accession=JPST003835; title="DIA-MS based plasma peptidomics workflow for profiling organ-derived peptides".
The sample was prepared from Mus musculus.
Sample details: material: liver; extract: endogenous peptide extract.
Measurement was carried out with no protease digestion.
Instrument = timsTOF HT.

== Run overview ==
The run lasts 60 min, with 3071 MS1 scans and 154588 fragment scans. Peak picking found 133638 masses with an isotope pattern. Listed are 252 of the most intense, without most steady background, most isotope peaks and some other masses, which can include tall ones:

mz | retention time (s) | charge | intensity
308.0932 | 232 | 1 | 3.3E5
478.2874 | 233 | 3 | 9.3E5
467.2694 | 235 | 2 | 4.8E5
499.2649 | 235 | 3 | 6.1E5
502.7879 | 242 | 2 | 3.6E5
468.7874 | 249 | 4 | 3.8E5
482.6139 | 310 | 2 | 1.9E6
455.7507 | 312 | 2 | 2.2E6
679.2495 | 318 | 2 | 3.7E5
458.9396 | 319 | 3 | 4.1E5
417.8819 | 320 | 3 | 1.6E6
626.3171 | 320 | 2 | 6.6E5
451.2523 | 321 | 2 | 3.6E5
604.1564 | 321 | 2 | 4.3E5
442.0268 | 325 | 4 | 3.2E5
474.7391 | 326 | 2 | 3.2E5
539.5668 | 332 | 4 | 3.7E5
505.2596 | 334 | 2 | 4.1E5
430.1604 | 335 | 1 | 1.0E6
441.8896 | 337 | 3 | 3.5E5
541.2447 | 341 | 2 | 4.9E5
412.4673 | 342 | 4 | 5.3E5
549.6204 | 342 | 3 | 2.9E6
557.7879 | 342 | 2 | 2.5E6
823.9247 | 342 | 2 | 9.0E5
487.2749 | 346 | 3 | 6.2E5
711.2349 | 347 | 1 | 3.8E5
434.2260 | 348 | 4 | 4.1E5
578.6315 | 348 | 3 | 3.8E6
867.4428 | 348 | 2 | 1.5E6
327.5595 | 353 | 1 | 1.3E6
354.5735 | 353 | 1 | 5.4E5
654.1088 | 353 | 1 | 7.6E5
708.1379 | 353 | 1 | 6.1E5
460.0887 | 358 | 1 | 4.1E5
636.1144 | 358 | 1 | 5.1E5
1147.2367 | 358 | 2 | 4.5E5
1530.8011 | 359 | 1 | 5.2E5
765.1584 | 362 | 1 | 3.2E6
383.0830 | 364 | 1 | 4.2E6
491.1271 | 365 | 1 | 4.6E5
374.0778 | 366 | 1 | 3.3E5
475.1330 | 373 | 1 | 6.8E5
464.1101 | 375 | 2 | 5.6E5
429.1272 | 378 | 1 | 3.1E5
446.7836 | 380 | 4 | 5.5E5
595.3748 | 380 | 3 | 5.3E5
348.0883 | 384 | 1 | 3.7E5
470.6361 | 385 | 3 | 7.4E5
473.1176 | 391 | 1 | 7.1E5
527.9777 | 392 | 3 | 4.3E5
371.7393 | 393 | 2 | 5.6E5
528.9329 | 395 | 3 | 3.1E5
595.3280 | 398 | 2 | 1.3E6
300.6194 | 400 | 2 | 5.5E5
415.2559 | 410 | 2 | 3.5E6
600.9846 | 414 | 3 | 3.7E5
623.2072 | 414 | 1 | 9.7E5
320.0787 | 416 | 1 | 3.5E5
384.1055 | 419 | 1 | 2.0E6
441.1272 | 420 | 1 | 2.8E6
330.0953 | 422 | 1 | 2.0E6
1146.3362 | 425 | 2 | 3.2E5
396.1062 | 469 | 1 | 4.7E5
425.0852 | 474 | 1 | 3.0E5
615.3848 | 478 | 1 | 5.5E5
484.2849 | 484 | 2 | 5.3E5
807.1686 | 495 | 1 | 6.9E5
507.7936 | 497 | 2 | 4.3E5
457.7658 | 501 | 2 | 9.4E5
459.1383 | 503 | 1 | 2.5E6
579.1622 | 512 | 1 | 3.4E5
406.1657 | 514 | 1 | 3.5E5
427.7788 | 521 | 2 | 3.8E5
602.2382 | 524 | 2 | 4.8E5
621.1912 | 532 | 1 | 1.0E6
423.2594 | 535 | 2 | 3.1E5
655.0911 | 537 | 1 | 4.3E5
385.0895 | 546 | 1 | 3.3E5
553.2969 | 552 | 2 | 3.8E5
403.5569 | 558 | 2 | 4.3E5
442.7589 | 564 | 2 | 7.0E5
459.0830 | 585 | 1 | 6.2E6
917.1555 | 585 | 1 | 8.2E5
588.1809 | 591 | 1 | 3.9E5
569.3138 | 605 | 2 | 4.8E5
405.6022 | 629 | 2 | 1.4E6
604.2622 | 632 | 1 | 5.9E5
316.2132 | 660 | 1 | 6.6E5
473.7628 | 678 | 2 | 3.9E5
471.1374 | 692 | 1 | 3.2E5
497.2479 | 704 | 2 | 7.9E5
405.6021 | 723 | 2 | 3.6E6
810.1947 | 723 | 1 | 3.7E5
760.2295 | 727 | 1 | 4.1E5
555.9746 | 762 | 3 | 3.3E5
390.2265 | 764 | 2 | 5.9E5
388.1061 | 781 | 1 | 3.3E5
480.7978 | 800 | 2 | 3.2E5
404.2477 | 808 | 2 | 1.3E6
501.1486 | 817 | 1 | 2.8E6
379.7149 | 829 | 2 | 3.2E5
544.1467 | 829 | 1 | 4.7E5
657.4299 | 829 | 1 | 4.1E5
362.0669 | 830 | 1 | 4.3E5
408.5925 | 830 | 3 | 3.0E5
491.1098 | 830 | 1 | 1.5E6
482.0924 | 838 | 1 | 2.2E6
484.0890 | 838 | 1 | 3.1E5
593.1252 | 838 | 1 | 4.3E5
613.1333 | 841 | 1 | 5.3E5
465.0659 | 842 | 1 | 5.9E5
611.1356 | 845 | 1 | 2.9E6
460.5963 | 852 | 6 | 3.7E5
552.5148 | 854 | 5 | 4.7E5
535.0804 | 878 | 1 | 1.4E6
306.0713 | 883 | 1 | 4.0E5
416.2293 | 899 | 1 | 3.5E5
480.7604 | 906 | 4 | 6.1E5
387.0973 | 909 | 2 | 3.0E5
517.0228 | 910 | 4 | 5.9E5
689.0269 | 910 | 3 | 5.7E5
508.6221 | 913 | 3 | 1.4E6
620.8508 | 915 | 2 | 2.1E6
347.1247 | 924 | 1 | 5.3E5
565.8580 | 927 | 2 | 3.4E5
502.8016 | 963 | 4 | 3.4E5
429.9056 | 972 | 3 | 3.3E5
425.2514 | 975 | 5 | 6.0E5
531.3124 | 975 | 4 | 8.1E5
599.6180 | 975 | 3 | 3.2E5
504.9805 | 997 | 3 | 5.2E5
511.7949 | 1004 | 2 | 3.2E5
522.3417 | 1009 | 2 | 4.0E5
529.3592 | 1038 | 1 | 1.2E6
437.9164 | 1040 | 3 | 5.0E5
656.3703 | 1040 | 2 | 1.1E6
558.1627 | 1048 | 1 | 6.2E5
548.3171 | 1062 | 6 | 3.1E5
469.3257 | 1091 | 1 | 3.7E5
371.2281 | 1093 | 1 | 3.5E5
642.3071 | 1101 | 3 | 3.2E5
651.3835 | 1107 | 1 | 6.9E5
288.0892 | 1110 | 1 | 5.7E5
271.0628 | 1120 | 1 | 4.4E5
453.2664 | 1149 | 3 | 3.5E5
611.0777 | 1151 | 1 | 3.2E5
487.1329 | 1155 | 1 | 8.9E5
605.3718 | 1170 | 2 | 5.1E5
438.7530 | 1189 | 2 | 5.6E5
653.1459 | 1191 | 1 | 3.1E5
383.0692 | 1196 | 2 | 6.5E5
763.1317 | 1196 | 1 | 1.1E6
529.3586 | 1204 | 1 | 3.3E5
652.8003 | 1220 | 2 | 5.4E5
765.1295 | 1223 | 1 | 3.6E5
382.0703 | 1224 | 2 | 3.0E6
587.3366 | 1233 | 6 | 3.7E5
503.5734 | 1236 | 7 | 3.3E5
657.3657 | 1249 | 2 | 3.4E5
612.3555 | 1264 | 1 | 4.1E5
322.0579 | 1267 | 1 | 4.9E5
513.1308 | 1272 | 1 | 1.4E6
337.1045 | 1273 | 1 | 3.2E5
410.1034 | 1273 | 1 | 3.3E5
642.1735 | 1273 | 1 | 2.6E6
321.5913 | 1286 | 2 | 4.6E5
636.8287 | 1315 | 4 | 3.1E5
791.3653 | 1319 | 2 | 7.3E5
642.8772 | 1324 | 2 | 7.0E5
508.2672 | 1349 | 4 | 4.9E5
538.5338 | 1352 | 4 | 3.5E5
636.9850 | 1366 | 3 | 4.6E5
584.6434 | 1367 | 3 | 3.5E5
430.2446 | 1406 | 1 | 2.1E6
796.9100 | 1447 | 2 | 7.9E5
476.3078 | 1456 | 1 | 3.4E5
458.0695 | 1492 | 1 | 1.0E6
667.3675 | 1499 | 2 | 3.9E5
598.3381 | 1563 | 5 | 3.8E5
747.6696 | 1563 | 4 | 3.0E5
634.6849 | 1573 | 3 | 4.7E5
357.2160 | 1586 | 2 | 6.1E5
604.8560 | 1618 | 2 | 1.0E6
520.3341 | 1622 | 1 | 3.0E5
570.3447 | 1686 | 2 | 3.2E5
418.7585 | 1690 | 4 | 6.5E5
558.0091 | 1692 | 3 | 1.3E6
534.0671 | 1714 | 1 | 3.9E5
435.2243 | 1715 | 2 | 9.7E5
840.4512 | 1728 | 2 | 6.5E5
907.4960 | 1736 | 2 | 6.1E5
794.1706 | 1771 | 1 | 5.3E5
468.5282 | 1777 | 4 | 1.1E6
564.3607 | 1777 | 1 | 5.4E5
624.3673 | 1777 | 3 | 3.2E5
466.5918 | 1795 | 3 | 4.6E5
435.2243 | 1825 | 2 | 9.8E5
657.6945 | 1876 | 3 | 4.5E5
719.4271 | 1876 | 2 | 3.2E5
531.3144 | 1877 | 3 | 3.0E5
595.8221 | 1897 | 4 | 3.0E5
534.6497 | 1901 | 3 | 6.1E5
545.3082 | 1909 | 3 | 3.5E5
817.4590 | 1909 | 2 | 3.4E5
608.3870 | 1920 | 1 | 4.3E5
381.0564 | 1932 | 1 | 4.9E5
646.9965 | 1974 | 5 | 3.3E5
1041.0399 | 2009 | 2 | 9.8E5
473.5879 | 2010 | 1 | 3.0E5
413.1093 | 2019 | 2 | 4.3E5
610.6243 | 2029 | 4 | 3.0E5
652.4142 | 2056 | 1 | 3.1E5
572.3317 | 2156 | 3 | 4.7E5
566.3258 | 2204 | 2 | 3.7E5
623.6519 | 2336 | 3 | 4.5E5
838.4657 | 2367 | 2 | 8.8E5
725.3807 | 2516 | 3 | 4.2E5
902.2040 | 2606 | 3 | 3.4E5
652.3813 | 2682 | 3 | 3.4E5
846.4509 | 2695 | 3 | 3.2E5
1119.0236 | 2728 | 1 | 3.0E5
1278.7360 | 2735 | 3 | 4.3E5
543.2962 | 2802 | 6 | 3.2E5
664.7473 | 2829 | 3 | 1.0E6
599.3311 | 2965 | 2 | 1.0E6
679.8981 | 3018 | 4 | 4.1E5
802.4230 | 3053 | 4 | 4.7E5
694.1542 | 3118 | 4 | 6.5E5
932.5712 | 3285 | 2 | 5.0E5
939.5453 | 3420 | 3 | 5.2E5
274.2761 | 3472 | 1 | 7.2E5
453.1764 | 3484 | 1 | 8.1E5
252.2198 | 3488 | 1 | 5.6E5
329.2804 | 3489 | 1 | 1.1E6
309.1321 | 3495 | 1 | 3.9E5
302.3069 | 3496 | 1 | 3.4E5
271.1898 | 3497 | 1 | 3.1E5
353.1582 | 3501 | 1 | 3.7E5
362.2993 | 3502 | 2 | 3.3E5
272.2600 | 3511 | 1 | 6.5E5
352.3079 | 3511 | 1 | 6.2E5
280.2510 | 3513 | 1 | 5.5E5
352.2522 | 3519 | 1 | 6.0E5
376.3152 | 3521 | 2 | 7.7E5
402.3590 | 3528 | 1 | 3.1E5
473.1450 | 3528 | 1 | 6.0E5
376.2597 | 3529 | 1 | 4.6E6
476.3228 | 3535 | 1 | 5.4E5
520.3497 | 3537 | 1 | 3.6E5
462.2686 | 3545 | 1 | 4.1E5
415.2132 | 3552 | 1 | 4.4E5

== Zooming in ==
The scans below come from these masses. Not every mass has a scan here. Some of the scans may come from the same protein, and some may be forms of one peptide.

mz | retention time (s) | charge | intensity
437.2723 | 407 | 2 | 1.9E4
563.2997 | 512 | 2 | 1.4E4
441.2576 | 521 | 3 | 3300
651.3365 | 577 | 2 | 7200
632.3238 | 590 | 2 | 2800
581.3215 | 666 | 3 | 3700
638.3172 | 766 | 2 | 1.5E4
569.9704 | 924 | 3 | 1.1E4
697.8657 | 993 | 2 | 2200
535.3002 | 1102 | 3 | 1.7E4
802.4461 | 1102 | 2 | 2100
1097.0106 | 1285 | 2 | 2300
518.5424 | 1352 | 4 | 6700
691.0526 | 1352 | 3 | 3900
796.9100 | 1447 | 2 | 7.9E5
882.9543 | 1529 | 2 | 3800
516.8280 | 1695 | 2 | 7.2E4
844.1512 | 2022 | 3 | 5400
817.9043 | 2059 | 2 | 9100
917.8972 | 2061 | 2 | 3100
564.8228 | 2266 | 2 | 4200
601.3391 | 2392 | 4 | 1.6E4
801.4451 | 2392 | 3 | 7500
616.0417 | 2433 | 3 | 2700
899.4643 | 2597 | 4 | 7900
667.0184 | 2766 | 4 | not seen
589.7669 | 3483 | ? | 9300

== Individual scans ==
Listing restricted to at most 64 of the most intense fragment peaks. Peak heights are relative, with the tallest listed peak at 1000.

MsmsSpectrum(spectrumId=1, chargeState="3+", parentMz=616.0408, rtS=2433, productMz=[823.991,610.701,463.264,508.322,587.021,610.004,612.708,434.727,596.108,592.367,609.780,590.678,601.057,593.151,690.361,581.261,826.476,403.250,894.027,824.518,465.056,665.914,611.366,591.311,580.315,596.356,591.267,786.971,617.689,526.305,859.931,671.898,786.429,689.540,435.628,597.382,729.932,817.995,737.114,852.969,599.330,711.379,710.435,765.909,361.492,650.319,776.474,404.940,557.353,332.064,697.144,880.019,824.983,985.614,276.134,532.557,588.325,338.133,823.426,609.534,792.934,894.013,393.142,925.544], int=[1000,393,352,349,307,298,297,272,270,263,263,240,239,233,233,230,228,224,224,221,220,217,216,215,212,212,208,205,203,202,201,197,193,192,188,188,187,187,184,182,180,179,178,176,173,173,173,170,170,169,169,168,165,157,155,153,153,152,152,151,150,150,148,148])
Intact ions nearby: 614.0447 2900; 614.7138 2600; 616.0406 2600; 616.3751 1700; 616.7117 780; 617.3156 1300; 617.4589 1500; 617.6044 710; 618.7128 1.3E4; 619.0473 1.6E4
Candidate peptides:
- AKNINLRLFLFQIQK, 0.90
Source protein: Zinc finger TRAF-type-containing protein 1 (Zftraf1, P0DW87)
Explained peaks: y6 776.474, y11++ 710.435, y13++ 823.991, b10++ 592.367, b11++ 665.914, b12++ 729.932

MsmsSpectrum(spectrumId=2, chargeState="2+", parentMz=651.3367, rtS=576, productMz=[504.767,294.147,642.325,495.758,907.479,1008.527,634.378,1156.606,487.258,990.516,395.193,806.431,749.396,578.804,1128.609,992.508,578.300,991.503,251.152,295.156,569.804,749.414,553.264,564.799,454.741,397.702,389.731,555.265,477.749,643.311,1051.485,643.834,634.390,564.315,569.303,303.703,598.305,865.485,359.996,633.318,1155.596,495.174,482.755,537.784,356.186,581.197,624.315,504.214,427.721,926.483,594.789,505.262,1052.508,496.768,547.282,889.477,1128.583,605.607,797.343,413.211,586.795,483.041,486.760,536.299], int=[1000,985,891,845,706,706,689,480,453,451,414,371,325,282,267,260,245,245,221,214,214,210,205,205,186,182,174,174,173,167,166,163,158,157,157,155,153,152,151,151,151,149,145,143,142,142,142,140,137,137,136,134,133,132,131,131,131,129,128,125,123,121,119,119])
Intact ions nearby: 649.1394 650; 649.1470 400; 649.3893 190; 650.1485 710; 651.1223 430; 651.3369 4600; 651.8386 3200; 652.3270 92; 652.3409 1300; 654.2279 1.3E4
Candidate peptides:
- LHRQVDGTTFQ, 0.99
Source protein: Large ribosomal subunit protein mL62 (Mrpl58, Q8R035)
Explained peaks: y2 294.147, y3 395.193, y5 553.264, y10++ 594.789, b2 251.152, b5 634.378, b7 806.431, b8 907.479, b9 1008.527, b9++ 504.767, b10 1155.596, b10++ 578.300, b8-H2O 889.477, b9-H2O 990.516, b9-NH3 991.503, b9-H2O++ 495.758, b10-H2O++ 569.303, precursor-H2O++ 642.325, b10-H2O++ isotope 569.804, b10++ isotope 578.804, b9-NH3 isotope 992.508

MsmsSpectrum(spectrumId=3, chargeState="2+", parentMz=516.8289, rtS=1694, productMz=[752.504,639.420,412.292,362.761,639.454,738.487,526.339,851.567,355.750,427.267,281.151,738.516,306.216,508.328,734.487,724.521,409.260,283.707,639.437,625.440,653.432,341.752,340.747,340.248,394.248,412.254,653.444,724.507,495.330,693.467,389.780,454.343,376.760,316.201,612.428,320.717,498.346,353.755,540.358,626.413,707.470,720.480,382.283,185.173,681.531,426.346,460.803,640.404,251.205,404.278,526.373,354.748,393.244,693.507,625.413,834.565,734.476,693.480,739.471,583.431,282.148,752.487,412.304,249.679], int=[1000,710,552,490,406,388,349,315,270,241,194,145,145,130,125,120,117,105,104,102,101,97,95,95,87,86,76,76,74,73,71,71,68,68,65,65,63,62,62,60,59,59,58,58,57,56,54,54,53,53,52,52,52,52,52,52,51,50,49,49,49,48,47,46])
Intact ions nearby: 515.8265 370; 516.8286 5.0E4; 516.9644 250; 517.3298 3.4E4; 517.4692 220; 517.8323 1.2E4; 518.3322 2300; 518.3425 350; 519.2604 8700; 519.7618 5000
Candidate peptides:
- [Acetyl]-AGKKVLIVY, 0.99
Source protein: Ribosyldihydronicotinamide dehydrogenase [quinone] (Nqo2, Q9JI75)
Explained peaks: y2 281.151, y6 734.476, b4 427.267, b5 526.339, b6 639.420, b7 752.504, b7++ 376.760, b8 851.567, b3-NH3 282.148, b4-H2O 409.260, b5-H2O 508.328, b7-H2O 734.487, a7 724.507, int(KVLI) 454.343

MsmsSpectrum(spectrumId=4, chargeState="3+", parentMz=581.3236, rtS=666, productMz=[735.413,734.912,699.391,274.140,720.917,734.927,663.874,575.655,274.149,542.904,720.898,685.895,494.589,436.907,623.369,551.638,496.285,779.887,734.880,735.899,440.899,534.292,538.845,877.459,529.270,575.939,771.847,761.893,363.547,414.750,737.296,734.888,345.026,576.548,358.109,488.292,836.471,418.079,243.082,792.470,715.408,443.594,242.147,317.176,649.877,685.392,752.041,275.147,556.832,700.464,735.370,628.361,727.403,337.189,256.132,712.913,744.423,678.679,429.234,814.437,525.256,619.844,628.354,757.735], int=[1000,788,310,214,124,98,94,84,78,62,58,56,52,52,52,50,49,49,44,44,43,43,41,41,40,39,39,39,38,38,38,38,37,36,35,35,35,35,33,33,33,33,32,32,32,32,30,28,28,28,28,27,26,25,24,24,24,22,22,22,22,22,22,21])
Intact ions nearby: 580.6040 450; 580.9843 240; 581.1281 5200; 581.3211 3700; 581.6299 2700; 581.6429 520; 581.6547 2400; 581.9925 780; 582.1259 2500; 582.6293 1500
Candidate peptides:
- AAPRRAPAAQPPAAAAPSA, 0.90
Source protein: Coiled-coil-helix-coiled-coil-helix domain-containing protein 2 (Chchd2, Q9D1L0)
Explained peaks: y3 274.140, b6 623.369, b13++ 628.354, b14++ 663.874, b15++ 699.391, b16++ 734.912, y3-H2O 256.132, b13-NH3++ 619.844, int(PPAA) 337.189, b16++ isotope 735.413

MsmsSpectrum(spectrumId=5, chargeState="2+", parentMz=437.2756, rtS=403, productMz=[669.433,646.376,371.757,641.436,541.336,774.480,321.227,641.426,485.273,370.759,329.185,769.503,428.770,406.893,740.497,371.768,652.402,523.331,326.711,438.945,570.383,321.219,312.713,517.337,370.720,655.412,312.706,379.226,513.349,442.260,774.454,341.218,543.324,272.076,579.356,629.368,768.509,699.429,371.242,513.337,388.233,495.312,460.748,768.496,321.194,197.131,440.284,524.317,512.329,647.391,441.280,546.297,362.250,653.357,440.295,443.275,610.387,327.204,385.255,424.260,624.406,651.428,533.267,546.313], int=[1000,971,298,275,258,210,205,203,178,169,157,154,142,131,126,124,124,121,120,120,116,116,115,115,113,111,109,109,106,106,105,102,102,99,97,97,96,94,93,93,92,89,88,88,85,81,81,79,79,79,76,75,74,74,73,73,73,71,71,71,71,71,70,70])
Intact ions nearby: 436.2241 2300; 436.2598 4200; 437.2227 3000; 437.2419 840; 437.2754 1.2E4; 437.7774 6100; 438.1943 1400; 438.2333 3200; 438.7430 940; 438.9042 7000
Candidate peptides:
- VKEKALVS, 0.99
Source protein: Albumin (Alb, P07724)
Explained peaks: y5 517.337, y6 646.376, y7 774.480, b6 669.433, b7 768.496, y7-NH3++ 379.226, b6-H2O 651.428, b6-NH3 652.402, b6-NH3++ 326.711, a6 641.436, precursor-NH3++ 428.770, int(EKA) 329.185

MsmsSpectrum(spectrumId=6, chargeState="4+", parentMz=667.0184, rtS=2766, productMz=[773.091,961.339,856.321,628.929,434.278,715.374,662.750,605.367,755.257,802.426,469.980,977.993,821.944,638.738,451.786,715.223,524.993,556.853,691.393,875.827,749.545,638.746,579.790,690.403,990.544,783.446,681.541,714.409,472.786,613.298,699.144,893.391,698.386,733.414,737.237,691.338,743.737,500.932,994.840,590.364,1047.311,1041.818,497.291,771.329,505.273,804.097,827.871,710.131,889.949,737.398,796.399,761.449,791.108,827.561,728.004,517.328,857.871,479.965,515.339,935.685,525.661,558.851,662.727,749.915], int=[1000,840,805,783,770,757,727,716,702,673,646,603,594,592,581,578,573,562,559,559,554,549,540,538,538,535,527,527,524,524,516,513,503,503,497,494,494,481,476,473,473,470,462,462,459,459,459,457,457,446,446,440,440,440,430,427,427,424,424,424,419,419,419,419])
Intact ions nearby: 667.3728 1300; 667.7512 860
Candidate peptides: no reliable match

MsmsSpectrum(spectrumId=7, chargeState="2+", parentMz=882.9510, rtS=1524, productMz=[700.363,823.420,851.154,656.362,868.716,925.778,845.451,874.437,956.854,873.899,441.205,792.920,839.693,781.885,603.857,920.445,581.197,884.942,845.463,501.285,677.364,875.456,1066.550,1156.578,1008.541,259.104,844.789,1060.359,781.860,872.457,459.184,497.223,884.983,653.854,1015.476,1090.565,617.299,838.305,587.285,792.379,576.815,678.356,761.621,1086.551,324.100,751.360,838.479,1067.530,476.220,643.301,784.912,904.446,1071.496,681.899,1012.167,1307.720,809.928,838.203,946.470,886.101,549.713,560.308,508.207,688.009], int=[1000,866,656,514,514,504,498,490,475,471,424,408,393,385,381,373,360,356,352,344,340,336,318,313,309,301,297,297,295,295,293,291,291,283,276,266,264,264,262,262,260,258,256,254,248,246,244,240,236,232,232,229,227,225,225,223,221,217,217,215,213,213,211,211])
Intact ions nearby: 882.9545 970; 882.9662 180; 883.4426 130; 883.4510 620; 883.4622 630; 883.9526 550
Candidate peptides:
- [Acetyl]-SSGNAKIGYPAPNFKAT, 0.90
Source protein: Peroxiredoxin-1 (Prdx1, P35700)
Explained peaks: y6 677.364, y8 845.451, y12++ 653.854, b5 459.184, b6 587.285, b7 700.363, b9 920.445, b16++ 823.420, precursor-NH3++ 874.437, int(SGN) 259.104

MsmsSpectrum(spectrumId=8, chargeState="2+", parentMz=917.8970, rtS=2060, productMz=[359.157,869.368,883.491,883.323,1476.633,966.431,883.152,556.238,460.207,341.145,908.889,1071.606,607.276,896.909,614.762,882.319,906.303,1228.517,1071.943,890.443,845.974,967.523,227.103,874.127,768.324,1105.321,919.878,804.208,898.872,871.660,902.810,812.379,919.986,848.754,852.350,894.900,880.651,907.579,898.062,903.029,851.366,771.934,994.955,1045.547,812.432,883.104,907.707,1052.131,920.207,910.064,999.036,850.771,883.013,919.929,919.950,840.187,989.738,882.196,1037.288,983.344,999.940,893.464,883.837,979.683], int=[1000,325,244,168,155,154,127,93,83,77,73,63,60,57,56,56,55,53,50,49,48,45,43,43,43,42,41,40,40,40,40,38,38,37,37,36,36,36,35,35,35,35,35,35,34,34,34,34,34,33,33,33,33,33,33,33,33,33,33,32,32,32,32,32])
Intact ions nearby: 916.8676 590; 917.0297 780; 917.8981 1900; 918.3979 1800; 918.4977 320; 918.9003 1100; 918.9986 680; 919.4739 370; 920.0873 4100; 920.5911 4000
Candidate peptides:
- TPENNPDTPFDFTPEN, 0.90
Source protein: NADH dehydrogenase [ubiquinone] flavoprotein 2, mitochondrial (Ndufv2, Q9D6J6)
Explained peaks: y3 359.157, y4 460.207, y5 607.276, b5 556.238, b7 768.324, b8 869.368, b9 966.431, b11 1228.517, b13 1476.633, y3-H2O 341.145, b8-H2O 851.366, b8-NH3 852.350, precursor-H2O++ 908.889, int(PE) 227.103

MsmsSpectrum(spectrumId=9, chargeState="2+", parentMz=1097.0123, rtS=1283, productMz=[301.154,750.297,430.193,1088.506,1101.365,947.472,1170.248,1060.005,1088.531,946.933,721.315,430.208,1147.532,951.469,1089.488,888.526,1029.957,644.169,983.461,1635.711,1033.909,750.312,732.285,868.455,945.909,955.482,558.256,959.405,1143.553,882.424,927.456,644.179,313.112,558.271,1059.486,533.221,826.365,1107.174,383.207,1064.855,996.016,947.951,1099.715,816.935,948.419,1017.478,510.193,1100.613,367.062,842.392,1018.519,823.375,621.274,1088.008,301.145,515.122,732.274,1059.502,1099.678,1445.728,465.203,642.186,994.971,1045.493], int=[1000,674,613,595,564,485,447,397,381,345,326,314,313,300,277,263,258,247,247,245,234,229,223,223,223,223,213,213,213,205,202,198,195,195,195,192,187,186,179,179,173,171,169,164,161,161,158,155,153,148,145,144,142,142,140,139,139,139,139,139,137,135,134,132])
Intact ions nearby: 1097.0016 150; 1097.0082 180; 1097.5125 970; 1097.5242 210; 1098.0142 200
Candidate peptides:
- GFSGGGSAEPAKPDITYQEPQG, 0.90
Source protein: Coiled-coil-helix-coiled-coil-helix domain-containing protein 2 (Chchd2, Q9D1L0)
Explained peaks: y3 301.154, y4 430.193, y5 558.256, y6 721.315, y10 1147.532, y19++ 951.469, y20++ 994.971, b8 621.274, b9 750.312, b13 1143.553, b18++ 882.424, b19++ 946.933, b21++ 1059.486, y21-NH3++ 1060.005, b9-H2O 732.285, precursor-H2O++ 1088.008, precursor-NH3++ 1088.506

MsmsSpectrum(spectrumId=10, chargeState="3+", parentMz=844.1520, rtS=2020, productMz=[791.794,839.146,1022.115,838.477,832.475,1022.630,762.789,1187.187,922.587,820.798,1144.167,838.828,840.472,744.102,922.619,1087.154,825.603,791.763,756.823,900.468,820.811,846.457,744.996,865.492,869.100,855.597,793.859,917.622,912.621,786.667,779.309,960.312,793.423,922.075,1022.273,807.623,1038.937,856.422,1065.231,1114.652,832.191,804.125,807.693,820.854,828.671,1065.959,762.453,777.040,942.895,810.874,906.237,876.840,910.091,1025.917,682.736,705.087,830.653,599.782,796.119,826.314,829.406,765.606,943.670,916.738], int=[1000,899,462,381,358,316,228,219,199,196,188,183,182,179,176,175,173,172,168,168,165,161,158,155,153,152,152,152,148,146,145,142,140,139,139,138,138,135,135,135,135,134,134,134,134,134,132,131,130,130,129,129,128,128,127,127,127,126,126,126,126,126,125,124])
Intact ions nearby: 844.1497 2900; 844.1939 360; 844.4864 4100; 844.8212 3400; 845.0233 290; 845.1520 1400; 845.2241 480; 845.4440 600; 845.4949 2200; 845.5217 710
Candidate peptides:
- ASSGGQAEQLDALVKKDKVVVFLK, 0.60
Source protein: Glutaredoxin-related protein 5, mitochondrial (Glrx5, Q80Y14), if the peptide is right
Explained peaks: y16++ 922.075, y18++ 1022.115, y20++ 1114.652, precursor-NH3+++ 838.477

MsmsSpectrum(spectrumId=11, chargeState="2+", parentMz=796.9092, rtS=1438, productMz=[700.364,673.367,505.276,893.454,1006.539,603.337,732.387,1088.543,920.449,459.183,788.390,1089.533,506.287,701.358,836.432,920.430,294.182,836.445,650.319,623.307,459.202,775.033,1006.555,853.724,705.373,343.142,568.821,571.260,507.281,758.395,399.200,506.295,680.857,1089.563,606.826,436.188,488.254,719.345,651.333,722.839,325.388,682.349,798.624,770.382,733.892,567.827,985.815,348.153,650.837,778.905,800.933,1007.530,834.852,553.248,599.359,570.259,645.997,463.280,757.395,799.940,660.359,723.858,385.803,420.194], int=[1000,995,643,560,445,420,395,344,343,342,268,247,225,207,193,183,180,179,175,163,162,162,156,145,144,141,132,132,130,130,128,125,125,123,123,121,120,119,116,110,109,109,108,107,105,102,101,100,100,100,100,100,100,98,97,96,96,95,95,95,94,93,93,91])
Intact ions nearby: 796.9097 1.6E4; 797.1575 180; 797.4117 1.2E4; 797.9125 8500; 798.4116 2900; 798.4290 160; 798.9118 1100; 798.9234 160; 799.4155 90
Compared with scan 7, this peptide measures about 172.08 Da lighter. The peaks in common include that scan's b5, b7 and b9. Shifted by that mass: scan 7's y6 to 505.276 (y4 here), y8 to 673.367 (y6 here).
Candidate peptides:
- [Acetyl]-SSGNAKIGYPAPNFK, 0.99
Source protein: Peroxiredoxin-1 (Prdx1, P35700)
Explained peaks: y2 294.182, y4 505.276, y6 673.367, y7 836.432, y8 893.454, y9 1006.539, y10++ 567.827, y11++ 603.337, y12++ 660.359, y14++ 732.387, b5 459.183, b7 700.364, b8 757.395, b9 920.449, b11 1088.543, b13++ 650.319, b14++ 723.858, y4-NH3 488.254, b6-NH3 570.259, b7-H2O 682.349, precursor-NH3++ 788.390

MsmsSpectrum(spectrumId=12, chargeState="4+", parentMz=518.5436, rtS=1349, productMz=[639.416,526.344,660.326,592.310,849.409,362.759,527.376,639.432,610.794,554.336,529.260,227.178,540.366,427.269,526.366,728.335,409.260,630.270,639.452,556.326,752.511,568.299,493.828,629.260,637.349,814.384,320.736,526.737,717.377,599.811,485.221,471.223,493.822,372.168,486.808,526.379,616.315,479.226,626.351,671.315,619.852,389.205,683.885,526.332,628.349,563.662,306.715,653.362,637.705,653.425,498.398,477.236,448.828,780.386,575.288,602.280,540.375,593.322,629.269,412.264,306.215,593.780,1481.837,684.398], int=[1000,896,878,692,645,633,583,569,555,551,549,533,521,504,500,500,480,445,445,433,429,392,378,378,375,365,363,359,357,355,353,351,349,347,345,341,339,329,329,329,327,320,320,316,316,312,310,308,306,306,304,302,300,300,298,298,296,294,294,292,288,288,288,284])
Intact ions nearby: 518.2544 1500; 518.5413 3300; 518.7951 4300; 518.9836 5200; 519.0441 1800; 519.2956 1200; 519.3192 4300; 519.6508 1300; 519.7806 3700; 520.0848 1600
Against scan 3, the neutral mass is about 1038.50 Da heavier. Recurring here: that scan's b4, b5, b6 and b7.
Candidate peptides:
- [Acetyl]-AGKKVLIVYAHQEPKSFN, 0.99
Source protein: Ribosyldihydronicotinamide dehydrogenase [quinone] (Nqo2, Q9JI75)
Explained peaks: y5 592.310, y7 849.409, y9++ 529.260, y10++ 610.794, y11++ 660.326, y17+++ 653.362, b4 427.269, b5 526.332, b6 639.416, b7 752.511, y4-H2O 477.236, y5-NH3 575.288, y8-NH3++ 485.221, y10-NH3++ 602.280, b4-H2O 409.260, int(YAH) 372.168

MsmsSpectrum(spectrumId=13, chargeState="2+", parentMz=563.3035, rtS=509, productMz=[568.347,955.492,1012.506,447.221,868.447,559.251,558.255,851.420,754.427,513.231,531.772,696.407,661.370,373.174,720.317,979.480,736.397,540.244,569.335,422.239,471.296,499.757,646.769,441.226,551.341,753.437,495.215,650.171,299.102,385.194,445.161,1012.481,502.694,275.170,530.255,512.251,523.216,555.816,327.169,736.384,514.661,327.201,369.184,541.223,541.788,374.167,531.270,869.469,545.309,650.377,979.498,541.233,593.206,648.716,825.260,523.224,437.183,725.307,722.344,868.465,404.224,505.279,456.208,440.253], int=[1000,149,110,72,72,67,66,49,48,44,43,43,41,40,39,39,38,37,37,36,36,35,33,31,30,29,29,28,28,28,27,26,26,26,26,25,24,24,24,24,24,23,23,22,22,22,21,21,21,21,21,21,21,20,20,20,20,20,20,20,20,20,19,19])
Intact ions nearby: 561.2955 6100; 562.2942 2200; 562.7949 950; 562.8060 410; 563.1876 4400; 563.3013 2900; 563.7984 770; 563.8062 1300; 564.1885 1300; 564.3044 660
Candidate peptides:
- LGSDGQPPVQK, 0.99
Source protein: Major vault protein (Mvp, Q9EQK5)
Explained peaks: y2 275.170, y4 471.296, y5 568.347, y6 696.407, y7 753.437, y8 868.447, y9 955.492, y10 1012.506, b4 373.174, b6 558.255, b9 851.420, b10 979.480, y7-NH3 736.397, b6-H2O 540.244, b6-NH3 541.223, a6 530.255, int(QPPV) 422.239

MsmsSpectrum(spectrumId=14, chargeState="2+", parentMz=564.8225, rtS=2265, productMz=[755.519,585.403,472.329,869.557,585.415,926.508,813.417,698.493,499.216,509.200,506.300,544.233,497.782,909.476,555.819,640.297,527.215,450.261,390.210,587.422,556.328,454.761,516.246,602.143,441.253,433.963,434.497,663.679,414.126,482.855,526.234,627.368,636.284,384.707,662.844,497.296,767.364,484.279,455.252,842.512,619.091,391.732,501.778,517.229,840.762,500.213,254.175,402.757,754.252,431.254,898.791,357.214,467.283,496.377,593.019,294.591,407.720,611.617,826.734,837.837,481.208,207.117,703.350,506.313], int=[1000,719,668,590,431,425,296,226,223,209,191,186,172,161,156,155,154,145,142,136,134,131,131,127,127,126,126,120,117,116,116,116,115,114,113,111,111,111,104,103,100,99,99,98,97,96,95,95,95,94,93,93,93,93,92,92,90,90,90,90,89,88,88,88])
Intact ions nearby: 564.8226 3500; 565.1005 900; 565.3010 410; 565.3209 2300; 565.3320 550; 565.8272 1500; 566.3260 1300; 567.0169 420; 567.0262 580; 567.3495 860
Candidate peptides:
- GSDNGIIRLLA, 0.99
Source protein: WD repeat-containing protein 81 (Wdr81, Q5ND34)
Explained peaks: y4 472.329, y5 585.403, y6 698.493, y7 755.519, y8 869.557, b6 544.233, b8 813.417, b9 926.508, y9-NH3++ 484.279, b5-NH3 414.126, b6-H2O 526.234, b6-NH3 527.215, b7-NH3 640.297, b9-NH3 909.476, b9-NH3++ 455.252, a6 516.246, precursor-H2O++ 555.819

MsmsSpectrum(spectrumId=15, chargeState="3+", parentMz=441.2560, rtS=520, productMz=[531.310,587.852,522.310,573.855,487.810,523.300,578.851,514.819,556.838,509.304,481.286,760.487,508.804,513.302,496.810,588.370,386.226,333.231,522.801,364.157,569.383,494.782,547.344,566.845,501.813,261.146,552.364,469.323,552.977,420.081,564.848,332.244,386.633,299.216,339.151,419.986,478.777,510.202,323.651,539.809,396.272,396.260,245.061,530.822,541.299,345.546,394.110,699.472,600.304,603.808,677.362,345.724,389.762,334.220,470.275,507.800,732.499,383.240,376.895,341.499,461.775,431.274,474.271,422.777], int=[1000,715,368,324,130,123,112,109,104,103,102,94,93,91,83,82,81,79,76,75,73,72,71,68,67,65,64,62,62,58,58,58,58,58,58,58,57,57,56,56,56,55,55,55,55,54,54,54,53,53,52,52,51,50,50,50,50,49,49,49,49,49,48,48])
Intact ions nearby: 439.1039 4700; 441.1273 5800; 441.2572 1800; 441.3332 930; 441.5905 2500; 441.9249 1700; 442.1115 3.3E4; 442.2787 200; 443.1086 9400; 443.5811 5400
Candidate peptides:
- RLAKKYEATLE, 0.80
Source protein: Albumin (Alb, P07724), if the peptide is right
Explained peaks: y2 261.146, b4 469.323, b5++ 299.216, b6 760.487, b9++ 531.310, b10++ 587.852, b9-H2O++ 522.310, b9-NH3++ 522.801, b10-H2O++ 578.851

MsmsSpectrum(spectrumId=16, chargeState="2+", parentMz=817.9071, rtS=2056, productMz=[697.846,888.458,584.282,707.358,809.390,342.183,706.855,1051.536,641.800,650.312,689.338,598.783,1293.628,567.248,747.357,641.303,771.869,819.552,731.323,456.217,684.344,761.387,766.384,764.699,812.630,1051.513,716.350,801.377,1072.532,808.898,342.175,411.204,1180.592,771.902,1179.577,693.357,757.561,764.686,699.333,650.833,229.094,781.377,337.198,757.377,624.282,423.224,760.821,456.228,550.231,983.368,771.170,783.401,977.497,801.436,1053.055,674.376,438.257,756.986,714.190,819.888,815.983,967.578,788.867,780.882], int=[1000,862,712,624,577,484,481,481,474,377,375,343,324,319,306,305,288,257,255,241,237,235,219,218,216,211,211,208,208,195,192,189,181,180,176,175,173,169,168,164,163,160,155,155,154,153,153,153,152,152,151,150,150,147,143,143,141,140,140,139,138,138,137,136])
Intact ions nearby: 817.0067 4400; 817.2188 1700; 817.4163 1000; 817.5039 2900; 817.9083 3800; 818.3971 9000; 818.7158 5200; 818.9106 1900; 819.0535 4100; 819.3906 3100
Candidate peptides:
- NNLNQYSQHISLFG, 0.99
Source protein: Nostrin (Nostrin, Q6WKZ7)
Explained peaks: y4 423.224, y7 801.436, y8 888.458, y9 1051.513, y10 1179.577, y11 1293.628, b2 229.094, b3 342.175, b4 456.217, b5 584.282, b11++ 650.312, b12++ 706.855, y7-H2O 783.401, b5-NH3 567.248, b11-H2O++ 641.303, b11-NH3++ 641.800, b12-H2O++ 697.846, b13-NH3++ 771.869, precursor-H2O++ 808.898, precursor-NH3++ 809.390, b12++ isotope 707.358

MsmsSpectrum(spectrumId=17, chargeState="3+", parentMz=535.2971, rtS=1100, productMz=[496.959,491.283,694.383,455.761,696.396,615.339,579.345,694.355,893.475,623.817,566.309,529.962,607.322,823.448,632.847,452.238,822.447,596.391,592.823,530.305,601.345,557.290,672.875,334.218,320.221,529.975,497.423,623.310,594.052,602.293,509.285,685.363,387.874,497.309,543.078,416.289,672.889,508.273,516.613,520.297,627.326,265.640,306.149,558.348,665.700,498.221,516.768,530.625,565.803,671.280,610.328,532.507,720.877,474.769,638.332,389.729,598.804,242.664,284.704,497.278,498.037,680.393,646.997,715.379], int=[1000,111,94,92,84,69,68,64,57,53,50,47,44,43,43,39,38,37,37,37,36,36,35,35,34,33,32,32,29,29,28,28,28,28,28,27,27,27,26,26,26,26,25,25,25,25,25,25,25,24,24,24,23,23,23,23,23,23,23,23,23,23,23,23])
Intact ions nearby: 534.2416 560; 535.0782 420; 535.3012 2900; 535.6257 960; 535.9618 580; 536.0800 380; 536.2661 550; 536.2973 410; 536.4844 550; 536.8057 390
Candidate peptides:
- DPKRTIAQDYGVLK, 0.99
Source protein: Peroxiredoxin-1 (Prdx1, P35700)
Explained peaks: y4 416.289, y5 579.345, y6 694.383, y7 822.447, y8 893.475, y12++ 696.396, y13+++ 496.959, b4 497.278, b8++ 455.761, b11++ 623.310, b13-NH3++ 720.877

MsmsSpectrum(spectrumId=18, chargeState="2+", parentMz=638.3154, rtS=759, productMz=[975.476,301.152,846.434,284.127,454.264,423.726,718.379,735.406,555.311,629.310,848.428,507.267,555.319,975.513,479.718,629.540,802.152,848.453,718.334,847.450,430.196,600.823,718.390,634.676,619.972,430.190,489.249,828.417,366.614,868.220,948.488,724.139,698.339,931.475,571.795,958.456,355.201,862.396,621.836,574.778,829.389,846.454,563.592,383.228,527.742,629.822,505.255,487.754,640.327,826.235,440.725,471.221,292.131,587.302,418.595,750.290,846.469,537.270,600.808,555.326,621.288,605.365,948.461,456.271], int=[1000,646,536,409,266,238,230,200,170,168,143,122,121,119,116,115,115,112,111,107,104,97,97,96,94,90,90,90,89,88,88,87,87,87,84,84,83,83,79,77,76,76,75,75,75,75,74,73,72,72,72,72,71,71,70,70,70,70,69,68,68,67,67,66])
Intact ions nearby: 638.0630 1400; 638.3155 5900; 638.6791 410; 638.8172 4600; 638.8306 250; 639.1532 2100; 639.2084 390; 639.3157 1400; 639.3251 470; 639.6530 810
Against scan 9, the neutral mass is about 917.39 Da lighter. The peaks in common include that scan's y3 and y4. Moved by the same mass, divided by the ion's charge: that scan's b18++ to 423.726 (b7++ here).
Candidate peptides:
- KPDITYQEPQG, 0.99
Source protein: Coiled-coil-helix-coiled-coil-helix domain-containing protein 2 (Chchd2, Q9D1L0)
Explained peaks: y3 301.152, y4 430.196, b4 454.264, b5 555.311, b6 718.379, b7 846.434, b7++ 423.726, b8 975.476, b10++ 600.808, y3-NH3 284.127, b7-H2O 828.417, b8-NH3 958.456, precursor-H2O++ 629.310, int(YQ) 292.131

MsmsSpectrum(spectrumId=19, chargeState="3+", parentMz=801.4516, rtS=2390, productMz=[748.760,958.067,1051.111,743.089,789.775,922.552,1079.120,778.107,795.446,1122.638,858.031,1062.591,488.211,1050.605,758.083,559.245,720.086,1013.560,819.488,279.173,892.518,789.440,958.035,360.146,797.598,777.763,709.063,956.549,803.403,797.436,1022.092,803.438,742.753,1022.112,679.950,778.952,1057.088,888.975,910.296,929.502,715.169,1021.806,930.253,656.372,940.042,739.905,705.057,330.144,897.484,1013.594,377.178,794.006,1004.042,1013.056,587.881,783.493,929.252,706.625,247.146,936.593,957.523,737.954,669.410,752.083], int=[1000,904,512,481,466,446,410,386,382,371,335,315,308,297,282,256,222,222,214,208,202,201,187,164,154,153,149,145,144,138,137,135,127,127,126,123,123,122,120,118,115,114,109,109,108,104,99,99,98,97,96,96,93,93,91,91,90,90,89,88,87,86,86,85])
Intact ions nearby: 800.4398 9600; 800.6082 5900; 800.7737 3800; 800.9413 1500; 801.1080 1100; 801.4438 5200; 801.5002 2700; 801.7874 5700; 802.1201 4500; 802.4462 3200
Candidate peptides:
- ASSGGQAEQLDALVKKDKVVVFL, 0.99
Source protein: Glutaredoxin-related protein 5, mitochondrial (Glrx5, Q80Y14)
Explained peaks: y2 279.173, y7 819.488, y10++ 587.881, y12++ 679.950, y14++ 794.006, y15++ 858.031, y16++ 922.552, y17++ 958.067, y18++ 1022.092, y19++ 1050.605, y20++ 1079.120, y21++ 1122.638, y21+++ 748.760, b5 360.146, b6 488.211, b7 559.245, b20++ 1013.056, b21++ 1062.591, y18-NH3++ 1013.594, b20-H2O++ 1004.042, precursor-H2O+++ 795.446, int(VF) 247.146, int(SGGQ) 330.144, b20++ isotope 1013.560, y19++ isotope 1051.111

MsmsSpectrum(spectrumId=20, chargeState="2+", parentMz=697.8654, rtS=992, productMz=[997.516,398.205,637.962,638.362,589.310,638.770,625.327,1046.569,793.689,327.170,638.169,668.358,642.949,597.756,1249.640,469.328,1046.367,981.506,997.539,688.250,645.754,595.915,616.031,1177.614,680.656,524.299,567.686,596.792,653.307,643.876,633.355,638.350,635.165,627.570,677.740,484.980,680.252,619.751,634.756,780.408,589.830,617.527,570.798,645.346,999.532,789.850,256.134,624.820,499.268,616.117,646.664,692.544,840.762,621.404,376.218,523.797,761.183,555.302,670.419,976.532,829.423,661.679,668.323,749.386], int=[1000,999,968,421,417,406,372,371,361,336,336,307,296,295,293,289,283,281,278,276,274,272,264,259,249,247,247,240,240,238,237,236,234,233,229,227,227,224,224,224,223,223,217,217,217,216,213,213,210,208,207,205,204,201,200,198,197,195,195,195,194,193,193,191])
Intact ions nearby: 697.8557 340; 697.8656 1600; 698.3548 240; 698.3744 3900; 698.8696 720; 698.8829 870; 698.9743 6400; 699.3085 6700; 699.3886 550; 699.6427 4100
Candidate peptides:
- SPAAAPRQPGLMAQ, 0.90
Source protein: Coiled-coil-helix-coiled-coil-helix domain-containing protein 2 (Chchd2, Q9D1L0)
Explained peaks: y9 997.516, y9++ 499.268, b3 256.134, b4 327.170, b5 398.205, b11 1046.569, b11++ 523.797, b12 1177.614, b12++ 589.310, b13++ 624.820, b7-H2O 633.355, b11++ isotope 524.299

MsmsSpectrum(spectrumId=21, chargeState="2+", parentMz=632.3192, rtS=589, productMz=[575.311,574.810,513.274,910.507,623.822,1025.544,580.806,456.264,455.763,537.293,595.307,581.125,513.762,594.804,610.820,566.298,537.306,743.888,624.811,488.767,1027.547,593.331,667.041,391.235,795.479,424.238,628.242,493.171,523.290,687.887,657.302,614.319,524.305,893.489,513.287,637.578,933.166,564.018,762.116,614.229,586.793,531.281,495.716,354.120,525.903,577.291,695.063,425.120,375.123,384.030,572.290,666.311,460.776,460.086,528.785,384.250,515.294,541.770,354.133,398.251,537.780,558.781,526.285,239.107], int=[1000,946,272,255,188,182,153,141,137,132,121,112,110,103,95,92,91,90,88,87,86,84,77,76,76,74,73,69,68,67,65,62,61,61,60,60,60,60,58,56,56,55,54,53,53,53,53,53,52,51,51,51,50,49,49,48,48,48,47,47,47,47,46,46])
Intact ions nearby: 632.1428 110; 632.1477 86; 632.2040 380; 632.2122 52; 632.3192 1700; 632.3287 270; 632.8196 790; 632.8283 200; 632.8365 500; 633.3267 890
Compared with scan 17, the neutral mass is about 340.25 Da lighter. Recurring here: scan 17's b8++. Shifted by that mass, divided by the ion's charge: scan 17's y5 to 239.107 (y2 here), y6 to 354.133 (y3 here), y12++ to 526.285 (y9++ here).
Candidate peptides:
- DPKRTIAQDYG, 0.99
Source protein: Peroxiredoxin-1 (Prdx1, P35700)
Explained peaks: y2 239.107, y3 354.133, y6 666.311, y9++ 526.285, y10++ 574.810, b8 910.507, b8++ 455.763, b9 1025.544, b9++ 513.274, b10++ 594.804, y10-NH3++ 566.298, b8-NH3 893.489, precursor-NH3++ 623.822, b8++ isotope 456.264, y10++ isotope 575.311, b10++ isotope 595.307

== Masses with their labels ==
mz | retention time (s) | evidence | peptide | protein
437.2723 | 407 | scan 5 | VKEKALVS | Alb
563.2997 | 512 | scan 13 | LGSDGQPPVQK | Mvp
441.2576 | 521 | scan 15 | RLAKKYEATLE (uncertain) | Alb, if the peptide is right
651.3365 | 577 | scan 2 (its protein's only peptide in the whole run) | LHRQVDGTTFQ | Mrpl58 (rests on one peptide)
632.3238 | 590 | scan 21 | DPKRTIAQDYG | Prdx1
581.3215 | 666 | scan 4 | AAPRRAPAAQPPAAAAPSA | Chchd2
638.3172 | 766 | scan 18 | KPDITYQEPQG | Chchd2
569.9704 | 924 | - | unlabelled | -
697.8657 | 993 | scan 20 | SPAAAPRQPGLMAQ | Chchd2
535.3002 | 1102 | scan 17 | DPKRTIAQDYGVLK | Prdx1
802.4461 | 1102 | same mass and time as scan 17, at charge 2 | DPKRTIAQDYGVLK | Prdx1
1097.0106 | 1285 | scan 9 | GFSGGGSAEPAKPDITYQEPQG | Chchd2
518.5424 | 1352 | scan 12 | [Acetyl]-AGKKVLIVYAHQEPKSFN | Nqo2
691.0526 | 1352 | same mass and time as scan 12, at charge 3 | [Acetyl]-AGKKVLIVYAHQEPKSFN | Nqo2
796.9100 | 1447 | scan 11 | [Acetyl]-SSGNAKIGYPAPNFK | Prdx1
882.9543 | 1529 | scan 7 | [Acetyl]-SSGNAKIGYPAPNFKAT | Prdx1
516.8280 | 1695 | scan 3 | [Acetyl]-AGKKVLIVY | Nqo2
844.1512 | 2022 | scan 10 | ASSGGQAEQLDALVKKDKVVVFLK (uncertain) | Glrx5, if the peptide is right
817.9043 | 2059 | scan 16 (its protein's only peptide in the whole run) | NNLNQYSQHISLFG | Nostrin (rests on one peptide)
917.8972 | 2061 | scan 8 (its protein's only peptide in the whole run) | TPENNPDTPFDFTPEN | Ndufv2 (rests on one peptide)
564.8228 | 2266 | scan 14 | GSDNGIIRLLA | Wdr81
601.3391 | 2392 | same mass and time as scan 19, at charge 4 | ASSGGQAEQLDALVKKDKVVVFL | Glrx5
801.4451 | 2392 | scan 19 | ASSGGQAEQLDALVKKDKVVVFL | Glrx5
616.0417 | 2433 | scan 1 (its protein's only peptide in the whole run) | AKNINLRLFLFQIQK | Zftraf1 (rests on one peptide)
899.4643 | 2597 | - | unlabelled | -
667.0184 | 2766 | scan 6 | unlabelled | -
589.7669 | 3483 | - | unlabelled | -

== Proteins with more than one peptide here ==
- Scans 3 and 12: 2 peptides of Ribosyldihydronicotinamide dehydrogenase [quinone] (Nqo2, Q9JI75). These scans cover residues 2-19 of its 231 residues.
- Scans 4, 9, 18 and 20: 4 peptides of Coiled-coil-helix-coiled-coil-helix domain-containing protein 2 (Chchd2, Q9D1L0). These scans cover residues 24-42, 45-58 and 83-104 of its 153 residues.
- Scans 7, 11, 17 and 21: 4 peptides of Peroxiredoxin-1 (Prdx1, P35700). These scans cover residues 2-18 and 107-120 of its 199 residues.